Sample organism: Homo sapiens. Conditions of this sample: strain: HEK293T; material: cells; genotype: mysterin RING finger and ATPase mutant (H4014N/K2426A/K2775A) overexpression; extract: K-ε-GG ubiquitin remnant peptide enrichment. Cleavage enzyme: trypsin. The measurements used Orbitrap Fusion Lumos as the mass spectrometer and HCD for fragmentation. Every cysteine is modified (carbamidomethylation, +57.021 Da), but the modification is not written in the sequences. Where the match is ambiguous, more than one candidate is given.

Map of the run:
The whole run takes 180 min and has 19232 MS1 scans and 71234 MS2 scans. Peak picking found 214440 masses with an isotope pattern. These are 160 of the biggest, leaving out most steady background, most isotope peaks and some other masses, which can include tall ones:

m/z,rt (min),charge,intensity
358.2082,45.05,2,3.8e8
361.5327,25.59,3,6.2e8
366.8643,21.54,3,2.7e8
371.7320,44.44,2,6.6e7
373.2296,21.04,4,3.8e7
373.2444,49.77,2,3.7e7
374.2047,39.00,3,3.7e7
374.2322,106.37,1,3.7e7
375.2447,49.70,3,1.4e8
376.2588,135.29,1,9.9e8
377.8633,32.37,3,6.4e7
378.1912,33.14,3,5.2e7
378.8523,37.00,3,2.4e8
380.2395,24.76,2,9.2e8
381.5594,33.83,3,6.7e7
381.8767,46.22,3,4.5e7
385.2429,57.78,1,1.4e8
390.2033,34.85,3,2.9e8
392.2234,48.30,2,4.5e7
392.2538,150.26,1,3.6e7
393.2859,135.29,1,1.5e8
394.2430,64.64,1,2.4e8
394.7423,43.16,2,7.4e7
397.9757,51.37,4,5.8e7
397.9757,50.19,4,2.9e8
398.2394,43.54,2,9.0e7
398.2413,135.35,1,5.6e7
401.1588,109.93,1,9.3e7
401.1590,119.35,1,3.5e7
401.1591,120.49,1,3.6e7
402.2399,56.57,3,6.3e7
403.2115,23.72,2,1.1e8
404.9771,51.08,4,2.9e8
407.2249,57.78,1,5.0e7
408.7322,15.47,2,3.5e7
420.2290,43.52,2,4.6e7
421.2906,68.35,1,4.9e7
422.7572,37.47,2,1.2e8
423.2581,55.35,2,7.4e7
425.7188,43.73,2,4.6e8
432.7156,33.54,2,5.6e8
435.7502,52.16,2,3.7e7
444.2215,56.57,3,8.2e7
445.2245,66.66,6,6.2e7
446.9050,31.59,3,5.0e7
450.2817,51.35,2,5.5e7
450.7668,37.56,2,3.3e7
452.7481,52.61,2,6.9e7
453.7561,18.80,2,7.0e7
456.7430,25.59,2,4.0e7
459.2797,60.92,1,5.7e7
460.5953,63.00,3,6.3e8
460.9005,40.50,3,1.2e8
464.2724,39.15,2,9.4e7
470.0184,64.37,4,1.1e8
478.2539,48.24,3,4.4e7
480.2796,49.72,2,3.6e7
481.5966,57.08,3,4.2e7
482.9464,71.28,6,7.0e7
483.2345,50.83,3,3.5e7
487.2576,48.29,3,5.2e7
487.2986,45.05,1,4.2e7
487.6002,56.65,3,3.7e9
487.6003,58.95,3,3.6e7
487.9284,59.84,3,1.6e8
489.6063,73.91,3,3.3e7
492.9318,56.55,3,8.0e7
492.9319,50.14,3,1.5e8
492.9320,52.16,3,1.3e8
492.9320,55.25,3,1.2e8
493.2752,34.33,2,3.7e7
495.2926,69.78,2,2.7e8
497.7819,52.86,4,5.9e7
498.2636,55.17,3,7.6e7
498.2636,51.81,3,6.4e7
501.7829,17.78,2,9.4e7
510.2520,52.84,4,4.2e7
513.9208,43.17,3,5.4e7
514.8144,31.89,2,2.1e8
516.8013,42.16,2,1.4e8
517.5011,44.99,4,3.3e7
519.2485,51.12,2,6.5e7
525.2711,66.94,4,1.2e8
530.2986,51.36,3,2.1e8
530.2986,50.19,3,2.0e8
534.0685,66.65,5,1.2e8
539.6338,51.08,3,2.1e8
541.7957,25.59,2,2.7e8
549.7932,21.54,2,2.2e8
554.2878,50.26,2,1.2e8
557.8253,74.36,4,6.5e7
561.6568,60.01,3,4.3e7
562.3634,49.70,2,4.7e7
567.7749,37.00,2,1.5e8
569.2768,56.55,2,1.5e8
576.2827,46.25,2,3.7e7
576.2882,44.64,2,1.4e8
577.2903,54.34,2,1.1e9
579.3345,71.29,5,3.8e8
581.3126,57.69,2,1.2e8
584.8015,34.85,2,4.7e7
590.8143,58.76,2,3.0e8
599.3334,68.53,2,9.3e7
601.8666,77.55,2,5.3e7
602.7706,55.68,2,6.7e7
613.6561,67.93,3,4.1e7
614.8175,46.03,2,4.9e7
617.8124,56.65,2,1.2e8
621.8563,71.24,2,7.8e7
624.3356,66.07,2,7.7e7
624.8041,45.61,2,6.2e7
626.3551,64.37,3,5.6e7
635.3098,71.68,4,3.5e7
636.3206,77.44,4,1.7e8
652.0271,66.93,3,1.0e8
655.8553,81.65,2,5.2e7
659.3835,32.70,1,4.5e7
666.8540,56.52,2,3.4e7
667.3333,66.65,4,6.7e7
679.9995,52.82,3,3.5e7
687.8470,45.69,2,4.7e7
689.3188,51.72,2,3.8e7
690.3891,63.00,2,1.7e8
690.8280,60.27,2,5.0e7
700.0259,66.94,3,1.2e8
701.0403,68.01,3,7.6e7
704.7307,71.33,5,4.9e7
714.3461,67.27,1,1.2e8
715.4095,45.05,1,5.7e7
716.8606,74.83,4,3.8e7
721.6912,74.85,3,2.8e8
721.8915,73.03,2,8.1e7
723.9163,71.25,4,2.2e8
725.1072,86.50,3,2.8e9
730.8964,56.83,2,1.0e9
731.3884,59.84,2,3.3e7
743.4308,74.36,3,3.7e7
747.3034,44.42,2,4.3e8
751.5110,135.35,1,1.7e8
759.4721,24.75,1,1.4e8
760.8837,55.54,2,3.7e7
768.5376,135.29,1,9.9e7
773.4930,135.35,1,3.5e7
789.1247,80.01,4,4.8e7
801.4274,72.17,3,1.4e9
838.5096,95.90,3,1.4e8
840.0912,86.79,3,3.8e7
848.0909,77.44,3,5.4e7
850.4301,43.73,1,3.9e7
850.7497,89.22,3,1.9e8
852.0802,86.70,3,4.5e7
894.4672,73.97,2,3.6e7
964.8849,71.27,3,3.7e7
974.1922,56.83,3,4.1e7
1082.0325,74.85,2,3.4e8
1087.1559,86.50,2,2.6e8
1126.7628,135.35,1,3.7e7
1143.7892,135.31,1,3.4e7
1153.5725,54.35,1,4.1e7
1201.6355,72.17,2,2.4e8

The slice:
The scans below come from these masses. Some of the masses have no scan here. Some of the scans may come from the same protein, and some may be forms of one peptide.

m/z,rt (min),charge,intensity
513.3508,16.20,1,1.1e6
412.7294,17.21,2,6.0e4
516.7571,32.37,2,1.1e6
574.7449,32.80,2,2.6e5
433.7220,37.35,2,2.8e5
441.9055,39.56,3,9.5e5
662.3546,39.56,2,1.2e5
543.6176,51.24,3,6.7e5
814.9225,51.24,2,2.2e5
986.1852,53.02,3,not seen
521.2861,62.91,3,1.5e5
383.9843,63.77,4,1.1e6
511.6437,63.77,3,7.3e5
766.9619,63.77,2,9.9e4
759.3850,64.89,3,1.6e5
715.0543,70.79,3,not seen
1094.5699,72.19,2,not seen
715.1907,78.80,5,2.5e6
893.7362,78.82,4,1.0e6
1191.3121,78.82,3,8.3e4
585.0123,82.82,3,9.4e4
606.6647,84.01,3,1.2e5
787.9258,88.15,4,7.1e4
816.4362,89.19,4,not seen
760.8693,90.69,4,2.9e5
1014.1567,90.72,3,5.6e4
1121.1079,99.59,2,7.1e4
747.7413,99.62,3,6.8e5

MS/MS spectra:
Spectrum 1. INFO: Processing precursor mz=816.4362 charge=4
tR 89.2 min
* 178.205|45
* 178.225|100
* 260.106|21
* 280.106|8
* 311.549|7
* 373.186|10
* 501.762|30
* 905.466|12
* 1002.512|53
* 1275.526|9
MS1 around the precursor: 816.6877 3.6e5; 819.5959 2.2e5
Fragment assignments: 905.466: y8; 1002.512: y9 +P; 501.762: y9++; 260.106: b2 +MQ; 373.186: b3 +I
Match: MQIFVK[+114.0429]TLTGK[+114.0429]TITLEVEPSDTIENVK, speculative

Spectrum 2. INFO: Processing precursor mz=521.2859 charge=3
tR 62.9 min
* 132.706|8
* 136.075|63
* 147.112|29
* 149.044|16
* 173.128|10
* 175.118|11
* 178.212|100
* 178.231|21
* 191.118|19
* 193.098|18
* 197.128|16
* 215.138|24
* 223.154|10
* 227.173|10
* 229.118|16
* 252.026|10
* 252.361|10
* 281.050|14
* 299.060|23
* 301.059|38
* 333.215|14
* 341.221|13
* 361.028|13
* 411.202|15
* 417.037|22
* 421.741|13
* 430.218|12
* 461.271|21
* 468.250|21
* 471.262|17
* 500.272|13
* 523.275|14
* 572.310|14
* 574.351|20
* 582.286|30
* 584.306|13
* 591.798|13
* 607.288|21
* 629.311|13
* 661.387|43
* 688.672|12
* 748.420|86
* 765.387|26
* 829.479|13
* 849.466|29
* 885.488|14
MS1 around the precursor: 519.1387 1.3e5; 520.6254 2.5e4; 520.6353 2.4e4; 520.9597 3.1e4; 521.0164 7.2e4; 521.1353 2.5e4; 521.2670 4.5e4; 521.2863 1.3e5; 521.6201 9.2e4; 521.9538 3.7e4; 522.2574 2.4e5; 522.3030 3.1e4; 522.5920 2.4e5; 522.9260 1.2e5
Fragment assignments: 147.112: y1 +K; 333.215: y3 +SV; 461.271: y4 +Q; 574.351: y5 +L; 661.387: y6 +S; 748.420: y7 +S; 849.466: y8 +T; 468.250: b3-NH3; 582.286: b4-H2O; 215.138: a2
Match: ELK[+114.0429]DLTSSLQSVK, firm

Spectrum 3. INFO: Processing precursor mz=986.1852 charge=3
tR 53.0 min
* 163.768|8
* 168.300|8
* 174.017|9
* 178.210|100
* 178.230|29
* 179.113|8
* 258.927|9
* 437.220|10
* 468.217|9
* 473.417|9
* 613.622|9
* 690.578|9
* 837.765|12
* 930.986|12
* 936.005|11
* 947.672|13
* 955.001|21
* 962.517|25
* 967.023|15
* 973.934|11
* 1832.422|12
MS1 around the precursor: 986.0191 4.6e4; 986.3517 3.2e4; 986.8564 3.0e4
Fragment assignments: none made
Match: unassigned

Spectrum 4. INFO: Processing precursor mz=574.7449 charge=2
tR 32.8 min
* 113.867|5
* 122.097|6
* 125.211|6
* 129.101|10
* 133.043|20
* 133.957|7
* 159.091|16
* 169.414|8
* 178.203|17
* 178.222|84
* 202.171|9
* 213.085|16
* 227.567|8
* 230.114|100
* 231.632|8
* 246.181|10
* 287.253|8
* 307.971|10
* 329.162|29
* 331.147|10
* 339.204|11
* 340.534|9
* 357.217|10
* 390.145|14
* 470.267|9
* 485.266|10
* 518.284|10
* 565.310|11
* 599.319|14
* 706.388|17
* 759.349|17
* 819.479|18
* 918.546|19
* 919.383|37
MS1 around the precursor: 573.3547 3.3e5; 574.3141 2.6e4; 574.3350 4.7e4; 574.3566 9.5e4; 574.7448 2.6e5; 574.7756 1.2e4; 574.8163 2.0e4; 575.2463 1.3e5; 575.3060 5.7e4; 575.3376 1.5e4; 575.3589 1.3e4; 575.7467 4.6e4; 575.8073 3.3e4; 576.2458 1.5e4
Fragment assignments: 230.114: y2 +PN; 390.145: y3 +C; 470.267: b4; 599.319: b5 +E; 759.349: b6 +C; 919.383: b7 +C; 213.085: y2-NH3; 133.043: immonium C(cam)
Match: K[+114.0429]GAVECCPN, firm

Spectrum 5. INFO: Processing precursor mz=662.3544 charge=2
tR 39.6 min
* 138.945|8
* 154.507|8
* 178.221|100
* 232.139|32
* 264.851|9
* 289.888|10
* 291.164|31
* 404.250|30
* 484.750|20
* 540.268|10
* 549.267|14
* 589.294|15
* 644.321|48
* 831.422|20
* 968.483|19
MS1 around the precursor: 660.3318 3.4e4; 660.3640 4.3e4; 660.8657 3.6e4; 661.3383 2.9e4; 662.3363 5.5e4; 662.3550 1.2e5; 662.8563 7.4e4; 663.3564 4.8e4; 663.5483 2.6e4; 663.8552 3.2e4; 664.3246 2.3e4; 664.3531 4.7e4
Fragment assignments: 232.139: y2 +GR; 589.294: y5 +EID; 831.422: y6 +K[+114.0429]; 968.483: y7 +H; 484.750: y7++; 549.267: y8++ +E; 540.268: y8-H2O++
Match: LLEHK[+114.0429]EIDGR, firm

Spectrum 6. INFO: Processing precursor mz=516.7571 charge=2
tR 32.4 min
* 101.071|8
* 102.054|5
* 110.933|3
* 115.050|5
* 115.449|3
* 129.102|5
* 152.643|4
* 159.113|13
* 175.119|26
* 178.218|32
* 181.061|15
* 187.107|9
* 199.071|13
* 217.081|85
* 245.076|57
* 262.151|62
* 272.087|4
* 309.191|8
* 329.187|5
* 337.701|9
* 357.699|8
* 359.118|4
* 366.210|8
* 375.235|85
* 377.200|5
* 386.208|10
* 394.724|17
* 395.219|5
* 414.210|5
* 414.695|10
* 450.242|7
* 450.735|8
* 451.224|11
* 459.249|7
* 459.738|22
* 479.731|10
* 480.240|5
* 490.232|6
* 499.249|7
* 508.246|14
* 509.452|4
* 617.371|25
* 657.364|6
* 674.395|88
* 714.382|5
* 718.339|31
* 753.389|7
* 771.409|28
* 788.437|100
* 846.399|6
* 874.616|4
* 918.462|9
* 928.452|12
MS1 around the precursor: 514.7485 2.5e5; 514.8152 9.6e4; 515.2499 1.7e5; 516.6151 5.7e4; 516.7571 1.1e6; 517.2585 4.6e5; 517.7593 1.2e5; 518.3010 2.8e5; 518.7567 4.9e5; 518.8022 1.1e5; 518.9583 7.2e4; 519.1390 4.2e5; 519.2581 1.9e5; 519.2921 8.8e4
Fragment assignments: 175.119: y1 +R; 262.151: y2 +S; 375.235: y3 +I; 617.371: y4 +K[+114.0429]; 309.191: y4++; 674.395: y5 +G; 337.701: y5++; 788.437: y6 +N; 394.724: y6++; 459.249: y7++ +E; 245.076: b2 +DE; 359.118: b3 +N; 657.364: y5-NH3; 329.187: y5-NH3++; 771.409: y6-NH3; 386.208: y6-NH3++; 450.242: y7-H2O++; 450.735: y7-NH3++; 217.081: a2; 508.246: prec-NH3++; 414.210: int(NGK[+114.0429]); 102.054: immonium E
Match: DENGK[+114.0429]ISR, firm

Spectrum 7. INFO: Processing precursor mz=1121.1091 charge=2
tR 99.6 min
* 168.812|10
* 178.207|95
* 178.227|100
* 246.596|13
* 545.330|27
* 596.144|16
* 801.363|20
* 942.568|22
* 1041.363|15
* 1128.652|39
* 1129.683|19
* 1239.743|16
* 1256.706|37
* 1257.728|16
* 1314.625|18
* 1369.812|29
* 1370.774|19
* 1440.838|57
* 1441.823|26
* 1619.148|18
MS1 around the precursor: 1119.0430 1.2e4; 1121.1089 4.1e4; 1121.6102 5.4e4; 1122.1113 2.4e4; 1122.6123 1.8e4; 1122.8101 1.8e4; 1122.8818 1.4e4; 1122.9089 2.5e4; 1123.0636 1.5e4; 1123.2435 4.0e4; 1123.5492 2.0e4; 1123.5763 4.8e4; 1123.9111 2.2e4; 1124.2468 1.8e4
Fragment assignments: 545.330: y5; 942.568: y9; 1128.652: y11 +SV; 1256.706: y12 +Q; 1369.812: y13 +L; 1440.838: y14 +A; 801.363: b6
Match: SENDLK[+114.0429]ALQSVGQIVGEVLK, good

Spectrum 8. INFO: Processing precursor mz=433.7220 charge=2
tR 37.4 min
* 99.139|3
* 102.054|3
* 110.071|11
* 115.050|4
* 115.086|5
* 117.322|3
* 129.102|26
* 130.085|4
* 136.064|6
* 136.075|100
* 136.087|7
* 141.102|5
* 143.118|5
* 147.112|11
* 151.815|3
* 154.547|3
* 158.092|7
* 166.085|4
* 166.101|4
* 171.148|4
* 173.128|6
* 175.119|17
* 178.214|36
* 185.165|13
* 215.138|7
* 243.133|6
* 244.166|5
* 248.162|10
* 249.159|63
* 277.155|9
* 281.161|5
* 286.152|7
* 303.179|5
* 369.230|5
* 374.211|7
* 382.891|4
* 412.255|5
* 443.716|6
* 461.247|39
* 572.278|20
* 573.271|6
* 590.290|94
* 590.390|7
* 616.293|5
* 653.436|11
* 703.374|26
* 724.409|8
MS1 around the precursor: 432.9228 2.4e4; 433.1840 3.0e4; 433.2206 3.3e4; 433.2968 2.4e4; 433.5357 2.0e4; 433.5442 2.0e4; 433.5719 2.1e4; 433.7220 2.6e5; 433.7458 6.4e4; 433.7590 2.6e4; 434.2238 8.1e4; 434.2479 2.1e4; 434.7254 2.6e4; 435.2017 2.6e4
Fragment assignments: 175.119: y1 +R; 303.179: y3 +GA; 374.211: y4 +A; 461.247: y5 +S; 590.290: y6 +E; 703.374: y7 +L; 277.155: b2 +YL; 158.092: y1-NH3; 286.152: y3-NH3; 572.278: y6-H2O; 249.159: a2; 215.138: int(LE-CO); 243.133: int(LE); 102.054: immonium E; 136.075: immonium Y
Match: YLESAGAR, firm

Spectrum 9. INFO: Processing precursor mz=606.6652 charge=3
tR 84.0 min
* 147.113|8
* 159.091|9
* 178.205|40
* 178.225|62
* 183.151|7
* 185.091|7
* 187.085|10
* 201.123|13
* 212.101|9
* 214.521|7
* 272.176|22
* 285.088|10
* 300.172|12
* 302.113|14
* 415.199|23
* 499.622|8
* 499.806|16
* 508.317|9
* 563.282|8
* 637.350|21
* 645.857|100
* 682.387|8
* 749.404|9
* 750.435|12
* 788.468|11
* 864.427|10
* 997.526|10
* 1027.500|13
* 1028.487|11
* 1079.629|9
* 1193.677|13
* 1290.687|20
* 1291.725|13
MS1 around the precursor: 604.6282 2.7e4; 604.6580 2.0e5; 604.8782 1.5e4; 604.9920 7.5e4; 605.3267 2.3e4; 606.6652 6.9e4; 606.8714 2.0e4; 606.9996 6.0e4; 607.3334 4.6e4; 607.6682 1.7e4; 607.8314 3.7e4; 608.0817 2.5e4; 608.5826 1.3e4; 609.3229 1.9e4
Fragment assignments: 147.113: y1 +K; 508.317: y4 +LTF; 750.435: y6 +EI; 1079.629: y8 +SK[+114.0429]; 1290.687: y10 +PN; 645.857: y10++; 300.172: b2 +LW; 415.199: b3 +D; 637.350: y10-NH3++; 272.176: a2; 302.113: int(WD); 159.091: immonium W
Match: LWDIPNSK[+114.0429]EILTFK, firm

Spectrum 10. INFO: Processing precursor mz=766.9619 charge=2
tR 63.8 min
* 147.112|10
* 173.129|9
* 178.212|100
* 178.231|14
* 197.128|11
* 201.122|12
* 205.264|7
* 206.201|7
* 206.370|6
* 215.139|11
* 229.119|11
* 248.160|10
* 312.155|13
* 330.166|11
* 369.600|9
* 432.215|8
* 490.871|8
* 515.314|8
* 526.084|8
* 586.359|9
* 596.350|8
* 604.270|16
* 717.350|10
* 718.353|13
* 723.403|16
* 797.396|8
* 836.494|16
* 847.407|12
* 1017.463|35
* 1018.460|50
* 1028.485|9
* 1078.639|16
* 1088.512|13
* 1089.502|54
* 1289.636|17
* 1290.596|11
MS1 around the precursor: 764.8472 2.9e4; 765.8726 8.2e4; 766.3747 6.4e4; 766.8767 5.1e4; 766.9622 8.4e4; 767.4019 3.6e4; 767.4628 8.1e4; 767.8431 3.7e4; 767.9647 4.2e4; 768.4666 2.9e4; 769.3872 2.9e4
Fragment assignments: 147.112: y1 +K; 248.160: y2 +T; 515.314: y5 +GPI; 586.359: y6 +A; 723.403: y7 +H; 836.494: y8 +I; 1078.639: y9 +K[+114.0429]; 229.119: b2 +LD; 201.122: a2
Match: LDILK[+114.0429]IHAGPITK, firm
Looks chimeric with: ELSLAGNELGDEGAR (2+, m/z 765.87): 330.166: b3; 432.215: y4; 604.270: y6; 717.350: y7

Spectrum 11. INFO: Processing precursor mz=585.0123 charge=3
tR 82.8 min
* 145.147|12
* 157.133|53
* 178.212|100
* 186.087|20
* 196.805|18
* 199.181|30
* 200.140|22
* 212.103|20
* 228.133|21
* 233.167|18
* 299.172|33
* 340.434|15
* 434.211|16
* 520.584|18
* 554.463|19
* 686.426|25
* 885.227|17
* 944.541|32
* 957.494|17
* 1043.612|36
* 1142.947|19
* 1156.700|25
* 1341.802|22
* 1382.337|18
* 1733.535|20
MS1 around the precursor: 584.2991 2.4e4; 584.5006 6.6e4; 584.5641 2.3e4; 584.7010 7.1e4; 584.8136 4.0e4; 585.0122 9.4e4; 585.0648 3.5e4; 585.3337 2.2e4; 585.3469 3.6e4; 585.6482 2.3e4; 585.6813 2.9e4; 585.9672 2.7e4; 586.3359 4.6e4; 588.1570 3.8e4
Fragment assignments: 944.541: y7; 1043.612: y8 +V; 1156.700: y9 +L; 299.172: b3 +AIN; 157.133: a2
Match: AINIGQLVDVKVLEK[+114.0429], tentative; AINIGQLVDVK[+114.0429]VLEK, speculative

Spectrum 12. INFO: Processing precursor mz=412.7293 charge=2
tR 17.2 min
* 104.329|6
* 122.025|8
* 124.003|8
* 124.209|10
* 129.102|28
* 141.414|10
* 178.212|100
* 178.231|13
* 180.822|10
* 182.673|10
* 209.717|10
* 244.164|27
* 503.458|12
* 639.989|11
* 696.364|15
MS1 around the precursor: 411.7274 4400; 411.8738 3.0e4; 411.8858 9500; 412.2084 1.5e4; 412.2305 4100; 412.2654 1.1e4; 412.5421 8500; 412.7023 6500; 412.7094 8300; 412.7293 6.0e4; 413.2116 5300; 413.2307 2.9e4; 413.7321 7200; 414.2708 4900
Fragment assignments: 244.164: y2 +PK; 696.364: y6; 129.102: y1-H2O
Match: KSYTTPK, fair

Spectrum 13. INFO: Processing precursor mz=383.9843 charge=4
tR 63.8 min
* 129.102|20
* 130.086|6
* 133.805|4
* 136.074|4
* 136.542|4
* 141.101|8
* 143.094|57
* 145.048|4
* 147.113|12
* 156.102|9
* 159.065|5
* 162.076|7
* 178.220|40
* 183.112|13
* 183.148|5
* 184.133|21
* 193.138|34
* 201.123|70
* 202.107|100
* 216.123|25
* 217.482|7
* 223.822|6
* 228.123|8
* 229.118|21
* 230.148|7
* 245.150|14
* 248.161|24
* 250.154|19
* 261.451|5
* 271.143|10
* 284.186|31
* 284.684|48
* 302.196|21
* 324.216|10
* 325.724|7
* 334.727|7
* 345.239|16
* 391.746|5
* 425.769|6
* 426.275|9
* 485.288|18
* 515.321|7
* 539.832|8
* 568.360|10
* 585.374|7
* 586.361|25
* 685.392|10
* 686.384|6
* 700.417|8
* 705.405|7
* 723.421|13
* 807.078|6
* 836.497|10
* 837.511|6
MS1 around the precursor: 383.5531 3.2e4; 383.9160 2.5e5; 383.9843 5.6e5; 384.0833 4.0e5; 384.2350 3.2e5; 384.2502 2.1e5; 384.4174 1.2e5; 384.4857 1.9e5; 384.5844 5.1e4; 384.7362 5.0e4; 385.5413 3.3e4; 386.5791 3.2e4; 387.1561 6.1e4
Same neutral mass as scan 10, in a different charge state and at about the same time. Shared peaks include that scan's b2, y1, y2, y5, y6 and y8.
Fragment assignments: 147.113: y1 +K; 248.161: y2 +T; 515.321: y5 +GPI; 586.361: y6 +A; 723.421: y7 +H; 836.497: y8 +I; 539.832: y9++ +K[+114.0429]; 229.118: b2 +LD; 129.102: y1-H2O; 130.086: y1-NH3; 230.148: y2-H2O; 705.405: y7-H2O; 685.392: b12-NH3++; 201.123: a2
Match: LDILK[+114.0429]IHAGPITK, firm

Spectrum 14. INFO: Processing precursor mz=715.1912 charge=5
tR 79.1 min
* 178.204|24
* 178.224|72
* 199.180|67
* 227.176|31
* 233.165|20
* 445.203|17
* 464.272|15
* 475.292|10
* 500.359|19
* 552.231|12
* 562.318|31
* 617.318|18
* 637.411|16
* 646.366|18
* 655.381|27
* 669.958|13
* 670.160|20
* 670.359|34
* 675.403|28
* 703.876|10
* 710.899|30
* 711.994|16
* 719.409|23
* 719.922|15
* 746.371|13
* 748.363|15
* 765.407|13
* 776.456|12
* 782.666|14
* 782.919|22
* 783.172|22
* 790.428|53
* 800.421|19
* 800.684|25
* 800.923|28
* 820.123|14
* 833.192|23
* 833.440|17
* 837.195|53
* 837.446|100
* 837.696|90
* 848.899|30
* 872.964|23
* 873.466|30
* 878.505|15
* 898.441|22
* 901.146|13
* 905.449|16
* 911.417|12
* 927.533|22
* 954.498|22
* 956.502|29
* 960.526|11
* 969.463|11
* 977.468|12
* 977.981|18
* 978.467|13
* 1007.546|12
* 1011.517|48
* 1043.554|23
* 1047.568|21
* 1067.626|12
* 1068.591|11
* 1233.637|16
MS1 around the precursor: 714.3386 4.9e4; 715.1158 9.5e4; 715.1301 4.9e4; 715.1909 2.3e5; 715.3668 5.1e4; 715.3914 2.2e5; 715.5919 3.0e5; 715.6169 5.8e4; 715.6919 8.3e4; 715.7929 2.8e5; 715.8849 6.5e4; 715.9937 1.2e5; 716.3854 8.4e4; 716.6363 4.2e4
Fragment assignments: 500.359: y4; 637.411: y5 +H; 1067.626: y9; 655.381: y10++ +K[+114.0429]; 719.409: y11++ +Q; 901.146: y22+++; 669.958: y28^5; 227.176: b2 +LI; 872.964: b16++; 954.498: b17++ +Y; 1011.517: b18++ +N; 646.366: y10-H2O++; 710.899: y11-NH3++; 199.180: a2; 670.160: y28^5 M+1; 670.359: y28^5 M+2; 873.466: b16++ M+1
Match: LIFAGKQLEDGRTLSDYNIQK[+114.0429]ESTLHLVLR, good

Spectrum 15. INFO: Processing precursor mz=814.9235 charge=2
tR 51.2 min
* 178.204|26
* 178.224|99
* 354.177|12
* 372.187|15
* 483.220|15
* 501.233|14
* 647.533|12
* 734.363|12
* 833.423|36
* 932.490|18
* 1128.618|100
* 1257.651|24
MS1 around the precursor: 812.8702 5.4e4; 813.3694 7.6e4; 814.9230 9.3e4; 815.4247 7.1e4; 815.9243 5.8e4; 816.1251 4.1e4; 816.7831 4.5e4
Fragment assignments: 734.363: y6; 833.423: y7 +V; 932.490: y8 +V; 1128.618: y10 +PV; 1257.651: y11 +E; 372.187: b2 +EK[+114.0429]; 501.233: b3 +E; 354.177: b2-H2O; 483.220: b3-H2O
Match: EK[+114.0429]EPVVVETVEEK, good

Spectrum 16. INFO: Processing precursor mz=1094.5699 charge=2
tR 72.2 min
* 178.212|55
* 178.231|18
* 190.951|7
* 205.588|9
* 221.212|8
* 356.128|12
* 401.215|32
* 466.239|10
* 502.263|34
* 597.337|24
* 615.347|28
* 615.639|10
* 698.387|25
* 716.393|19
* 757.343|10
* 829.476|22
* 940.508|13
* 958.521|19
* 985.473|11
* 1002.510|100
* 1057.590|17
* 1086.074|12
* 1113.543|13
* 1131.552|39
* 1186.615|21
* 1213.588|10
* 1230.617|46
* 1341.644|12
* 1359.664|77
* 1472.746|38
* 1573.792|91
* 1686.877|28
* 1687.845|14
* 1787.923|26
Fragment assignments: 1002.510: y9; 1131.552: y10 +E; 1230.617: y11 +V; 1359.664: y12 +E; 1472.746: y13 +L; 1573.792: y14 +T; 1686.877: y15 +I; 1787.923: y16 +T; 401.215: b3 +TGK[+114.0429]; 502.263: b4 +T; 615.347: b5 +I; 716.393: b6 +T; 829.476: b7 +L; 958.521: b8 +E; 1057.590: b9 +V; 1113.543: y10-H2O; 1213.588: y11-NH3; 1341.644: y12-H2O; 597.337: b5-H2O; 698.387: b6-H2O; 940.508: b8-H2O
Match: TGK[+114.0429]TITLEVEPSDTIENVK, good

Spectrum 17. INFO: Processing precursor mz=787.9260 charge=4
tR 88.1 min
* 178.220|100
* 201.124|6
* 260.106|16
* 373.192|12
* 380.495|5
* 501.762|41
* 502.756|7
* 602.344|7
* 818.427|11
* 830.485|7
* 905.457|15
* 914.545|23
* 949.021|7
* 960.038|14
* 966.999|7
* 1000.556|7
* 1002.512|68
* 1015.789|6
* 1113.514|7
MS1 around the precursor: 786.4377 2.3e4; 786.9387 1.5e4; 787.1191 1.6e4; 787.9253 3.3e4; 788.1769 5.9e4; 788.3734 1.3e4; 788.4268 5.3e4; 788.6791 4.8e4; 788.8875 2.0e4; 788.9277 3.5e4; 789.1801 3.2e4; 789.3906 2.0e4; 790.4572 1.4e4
Fragment assignments: 602.344: y5; 818.427: y7 +DT; 905.457: y8 +S; 1002.512: y9 +P; 501.762: y9++; 260.106: b2 +MQ; 373.192: b3 +I; 960.038: b16++; 1000.556: b17-H2O++
Match: MQIFVKTLTGK[+114.0429]TITLEVEPSDTIENVK, tentative; MQIFVK[+114.0429]TLTGKTITLEVEPSDTIENVK, tentative

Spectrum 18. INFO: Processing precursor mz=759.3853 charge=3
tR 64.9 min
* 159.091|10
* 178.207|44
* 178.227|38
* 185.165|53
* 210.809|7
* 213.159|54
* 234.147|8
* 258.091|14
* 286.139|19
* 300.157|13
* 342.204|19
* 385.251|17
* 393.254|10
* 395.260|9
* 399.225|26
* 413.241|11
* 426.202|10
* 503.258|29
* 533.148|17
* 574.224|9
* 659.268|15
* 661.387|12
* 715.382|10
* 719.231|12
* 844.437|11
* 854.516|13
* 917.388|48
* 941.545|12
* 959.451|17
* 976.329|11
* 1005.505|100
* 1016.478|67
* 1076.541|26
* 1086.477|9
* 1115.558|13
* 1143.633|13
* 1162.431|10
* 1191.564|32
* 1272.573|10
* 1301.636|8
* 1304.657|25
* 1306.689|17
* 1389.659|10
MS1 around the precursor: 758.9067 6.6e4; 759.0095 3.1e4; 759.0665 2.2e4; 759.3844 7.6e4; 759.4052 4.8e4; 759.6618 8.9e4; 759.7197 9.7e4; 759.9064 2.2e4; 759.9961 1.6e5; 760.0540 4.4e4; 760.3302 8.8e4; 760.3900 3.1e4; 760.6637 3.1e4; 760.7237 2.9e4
Fragment assignments: 385.251: y3 +PIR; 854.516: y7; 941.545: y8 +S; 1143.633: y10 +TT; 1306.689: y11 +Y; 213.159: b2 +VL; 342.204: b3 +E; 844.437: y15-NH3++; 959.451: y17-NH3++; 185.165: a2
Match: VLEDDPEATYTTSGGK[+114.0429]IPIR, good

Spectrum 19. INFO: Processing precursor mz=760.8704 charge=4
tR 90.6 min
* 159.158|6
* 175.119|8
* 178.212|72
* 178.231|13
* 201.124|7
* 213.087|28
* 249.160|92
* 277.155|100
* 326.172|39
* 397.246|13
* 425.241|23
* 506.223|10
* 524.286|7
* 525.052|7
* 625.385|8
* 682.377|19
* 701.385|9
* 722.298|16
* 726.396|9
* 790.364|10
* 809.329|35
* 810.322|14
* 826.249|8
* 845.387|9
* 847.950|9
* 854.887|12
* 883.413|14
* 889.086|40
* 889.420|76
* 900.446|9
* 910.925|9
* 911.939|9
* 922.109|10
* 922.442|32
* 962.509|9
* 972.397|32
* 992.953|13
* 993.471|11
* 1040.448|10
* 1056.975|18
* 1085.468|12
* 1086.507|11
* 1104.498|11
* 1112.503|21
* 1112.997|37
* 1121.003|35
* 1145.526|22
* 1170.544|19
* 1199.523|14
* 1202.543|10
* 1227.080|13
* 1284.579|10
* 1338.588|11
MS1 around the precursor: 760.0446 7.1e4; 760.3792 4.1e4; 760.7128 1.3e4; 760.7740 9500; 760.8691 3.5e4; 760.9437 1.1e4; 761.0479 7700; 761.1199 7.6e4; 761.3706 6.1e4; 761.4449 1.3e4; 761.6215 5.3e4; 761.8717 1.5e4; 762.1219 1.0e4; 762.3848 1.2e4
Fragment assignments: 175.119: y1 +R; 506.223: y4 +SED; 722.298: y6 +SE; 809.329: y7 +S; 972.397: y8 +Y; 1085.468: y9 +L; 1199.523: y10 +N; 910.925: y14++; 1056.975: y16++ +EY; 1121.003: y17++ +Q; 1170.544: y18++ +V; 1227.080: y19++ +L; 889.086: y21+++ +PD; 922.109: y22+++ +V; 277.155: b2 +YL; 701.385: b6; 845.387: y13-H2O++; 1112.503: y17-NH3++; 249.160: a2; 213.087: int(PD); 326.172: int(PDL); 425.241: int(LVPD); 889.420: y21+++ M+1; 922.442: y22+++ M+1; 1112.997: y17-NH3++ M+1
Match: YLVPDLVQEYIEK[+114.0429]HNLYSSESEDR, firm

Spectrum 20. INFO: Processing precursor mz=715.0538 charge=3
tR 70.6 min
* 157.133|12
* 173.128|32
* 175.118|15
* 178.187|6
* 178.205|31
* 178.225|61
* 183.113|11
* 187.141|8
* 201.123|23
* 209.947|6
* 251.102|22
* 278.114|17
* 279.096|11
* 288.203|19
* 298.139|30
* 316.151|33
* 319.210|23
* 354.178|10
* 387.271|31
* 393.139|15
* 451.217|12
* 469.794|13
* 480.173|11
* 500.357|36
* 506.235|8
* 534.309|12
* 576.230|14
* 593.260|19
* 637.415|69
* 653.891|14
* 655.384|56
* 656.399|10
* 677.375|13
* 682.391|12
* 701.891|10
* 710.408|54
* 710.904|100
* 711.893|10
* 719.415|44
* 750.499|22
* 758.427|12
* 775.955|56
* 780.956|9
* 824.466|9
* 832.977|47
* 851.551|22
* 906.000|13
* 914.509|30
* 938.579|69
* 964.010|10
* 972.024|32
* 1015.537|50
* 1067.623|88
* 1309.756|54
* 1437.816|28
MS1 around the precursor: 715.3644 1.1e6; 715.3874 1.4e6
Against scan 14, this peptide measures about 1428.78 Da lighter. Recurring here: scan 14's y4, y5, y9, y10++ and y11++.
Fragment assignments: 175.118: y1 +R; 288.203: y2 +L; 387.271: y3 +V; 500.357: y4 +L; 637.415: y5 +H; 319.210: y5++; 750.499: y6 +L; 851.551: y7 +T; 938.579: y8 +S; 469.794: y8++; 1067.623: y9 +E; 534.309: y9++; 1309.756: y10 +K[+114.0429]; 655.384: y10++; 1437.816: y11 +Q; 719.415: y11++; 775.955: y12++ +I; 832.977: y13++ +N; 914.509: y14++ +Y; 972.024: y15++ +D; 1015.537: y16++ +S; 201.123: b2 +LS; 316.151: b3 +D; 593.260: b5 +YN; 710.408: y11-H2O++; 710.904: y11-NH3++; 824.466: y13-NH3++; 906.000: y14-NH3++; 183.113: b2-H2O; 298.139: b3-H2O; 576.230: b5-NH3; 173.128: a2; 251.102: int(DY-CO); 278.114: int(YN); 279.096: int(DY); 393.139: int(DYN); 480.173: int(SDYN)
Match: LSDYNIQK[+114.0429]ESTLHLVLR, firm

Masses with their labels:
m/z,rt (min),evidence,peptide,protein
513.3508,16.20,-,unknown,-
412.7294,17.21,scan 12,KSYTTPK (uncertain),"RPS27A, if the peptide is right"
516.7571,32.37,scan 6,DENGK[+114.0429]ISR,RPS27A
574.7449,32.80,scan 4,K[+114.0429]GAVECCPN,DNAJA1
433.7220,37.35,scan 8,YLESAGAR,GGH
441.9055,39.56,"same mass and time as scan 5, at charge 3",LLEHK[+114.0429]EIDGR,PSMC6
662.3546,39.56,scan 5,LLEHK[+114.0429]EIDGR,PSMC6
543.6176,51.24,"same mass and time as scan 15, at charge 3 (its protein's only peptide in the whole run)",EK[+114.0429]EPVVVETVEEK,MRPL50 (rests on one peptide)
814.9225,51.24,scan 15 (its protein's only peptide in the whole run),EK[+114.0429]EPVVVETVEEK,MRPL50 (rests on one peptide)
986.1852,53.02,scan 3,unknown,-
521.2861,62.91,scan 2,ELK[+114.0429]DLTSSLQSVK,CEP128
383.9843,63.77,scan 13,LDILK[+114.0429]IHAGPITK,PSMC6
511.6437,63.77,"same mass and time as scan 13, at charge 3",LDILK[+114.0429]IHAGPITK,PSMC6
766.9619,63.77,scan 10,LDILK[+114.0429]IHAGPITK,PSMC6
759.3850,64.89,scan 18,VLEDDPEATYTTSGGK[+114.0429]IPIR,EPHA2
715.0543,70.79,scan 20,LSDYNIQK[+114.0429]ESTLHLVLR,RPS27A (or a close relative)
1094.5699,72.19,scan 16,TGK[+114.0429]TITLEVEPSDTIENVK,RPS27A (or a close relative)
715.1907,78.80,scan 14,LIFAGKQLEDGRTLSDYNIQK[+114.0429]ESTLHLVLR,RPS27A (or a close relative)
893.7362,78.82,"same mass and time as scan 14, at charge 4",LIFAGKQLEDGRTLSDYNIQK[+114.0429]ESTLHLVLR,RPS27A (or a close relative)
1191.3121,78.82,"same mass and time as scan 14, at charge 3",LIFAGKQLEDGRTLSDYNIQK[+114.0429]ESTLHLVLR,RPS27A (or a close relative)
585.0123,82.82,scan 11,AINIGQLVDVKVLEK[+114.0429] (site uncertain),PDCD11
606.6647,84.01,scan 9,LWDIPNSK[+114.0429]EILTFK,UTP15
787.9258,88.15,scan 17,MQIFVKTLTGK[+114.0429]TITLEVEPSDTIENVK (site uncertain),RPS27A (or a close relative)
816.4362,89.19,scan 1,MQIFVK[+114.0429]TLTGK[+114.0429]TITLEVEPSDTIENVK (only a guess),"RPS27A (or a close relative), if the peptide is right"
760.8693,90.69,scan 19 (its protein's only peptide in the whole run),YLVPDLVQEYIEK[+114.0429]HNLYSSESEDR,NMNAT1 (rests on one peptide)
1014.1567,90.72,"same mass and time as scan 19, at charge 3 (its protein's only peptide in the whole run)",YLVPDLVQEYIEK[+114.0429]HNLYSSESEDR,NMNAT1 (rests on one peptide)
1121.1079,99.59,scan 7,SENDLK[+114.0429]ALQSVGQIVGEVLK,PSMC6
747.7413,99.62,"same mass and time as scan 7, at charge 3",SENDLK[+114.0429]ALQSVGQIVGEVLK,PSMC6

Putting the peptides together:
- Scans 5, 7, 10 and 13: 3 peptides of 26S proteasome regulatory subunit 10B (PSMC6, P62333). These scans cover residues 16-25, 43-62 and 310-322 of its 389 residues.
- Scans 6, 14, 16, 17 and 20: 5 peptides of Ubiquitin-ribosomal protein eS31 fusion protein (RPS27A, P62979). These scans cover residues 1-27, 43-72 and 109-116 of its 156 residues. 4 of the peptides could also come from a close relative. Scans 1 and 12 may belong here too.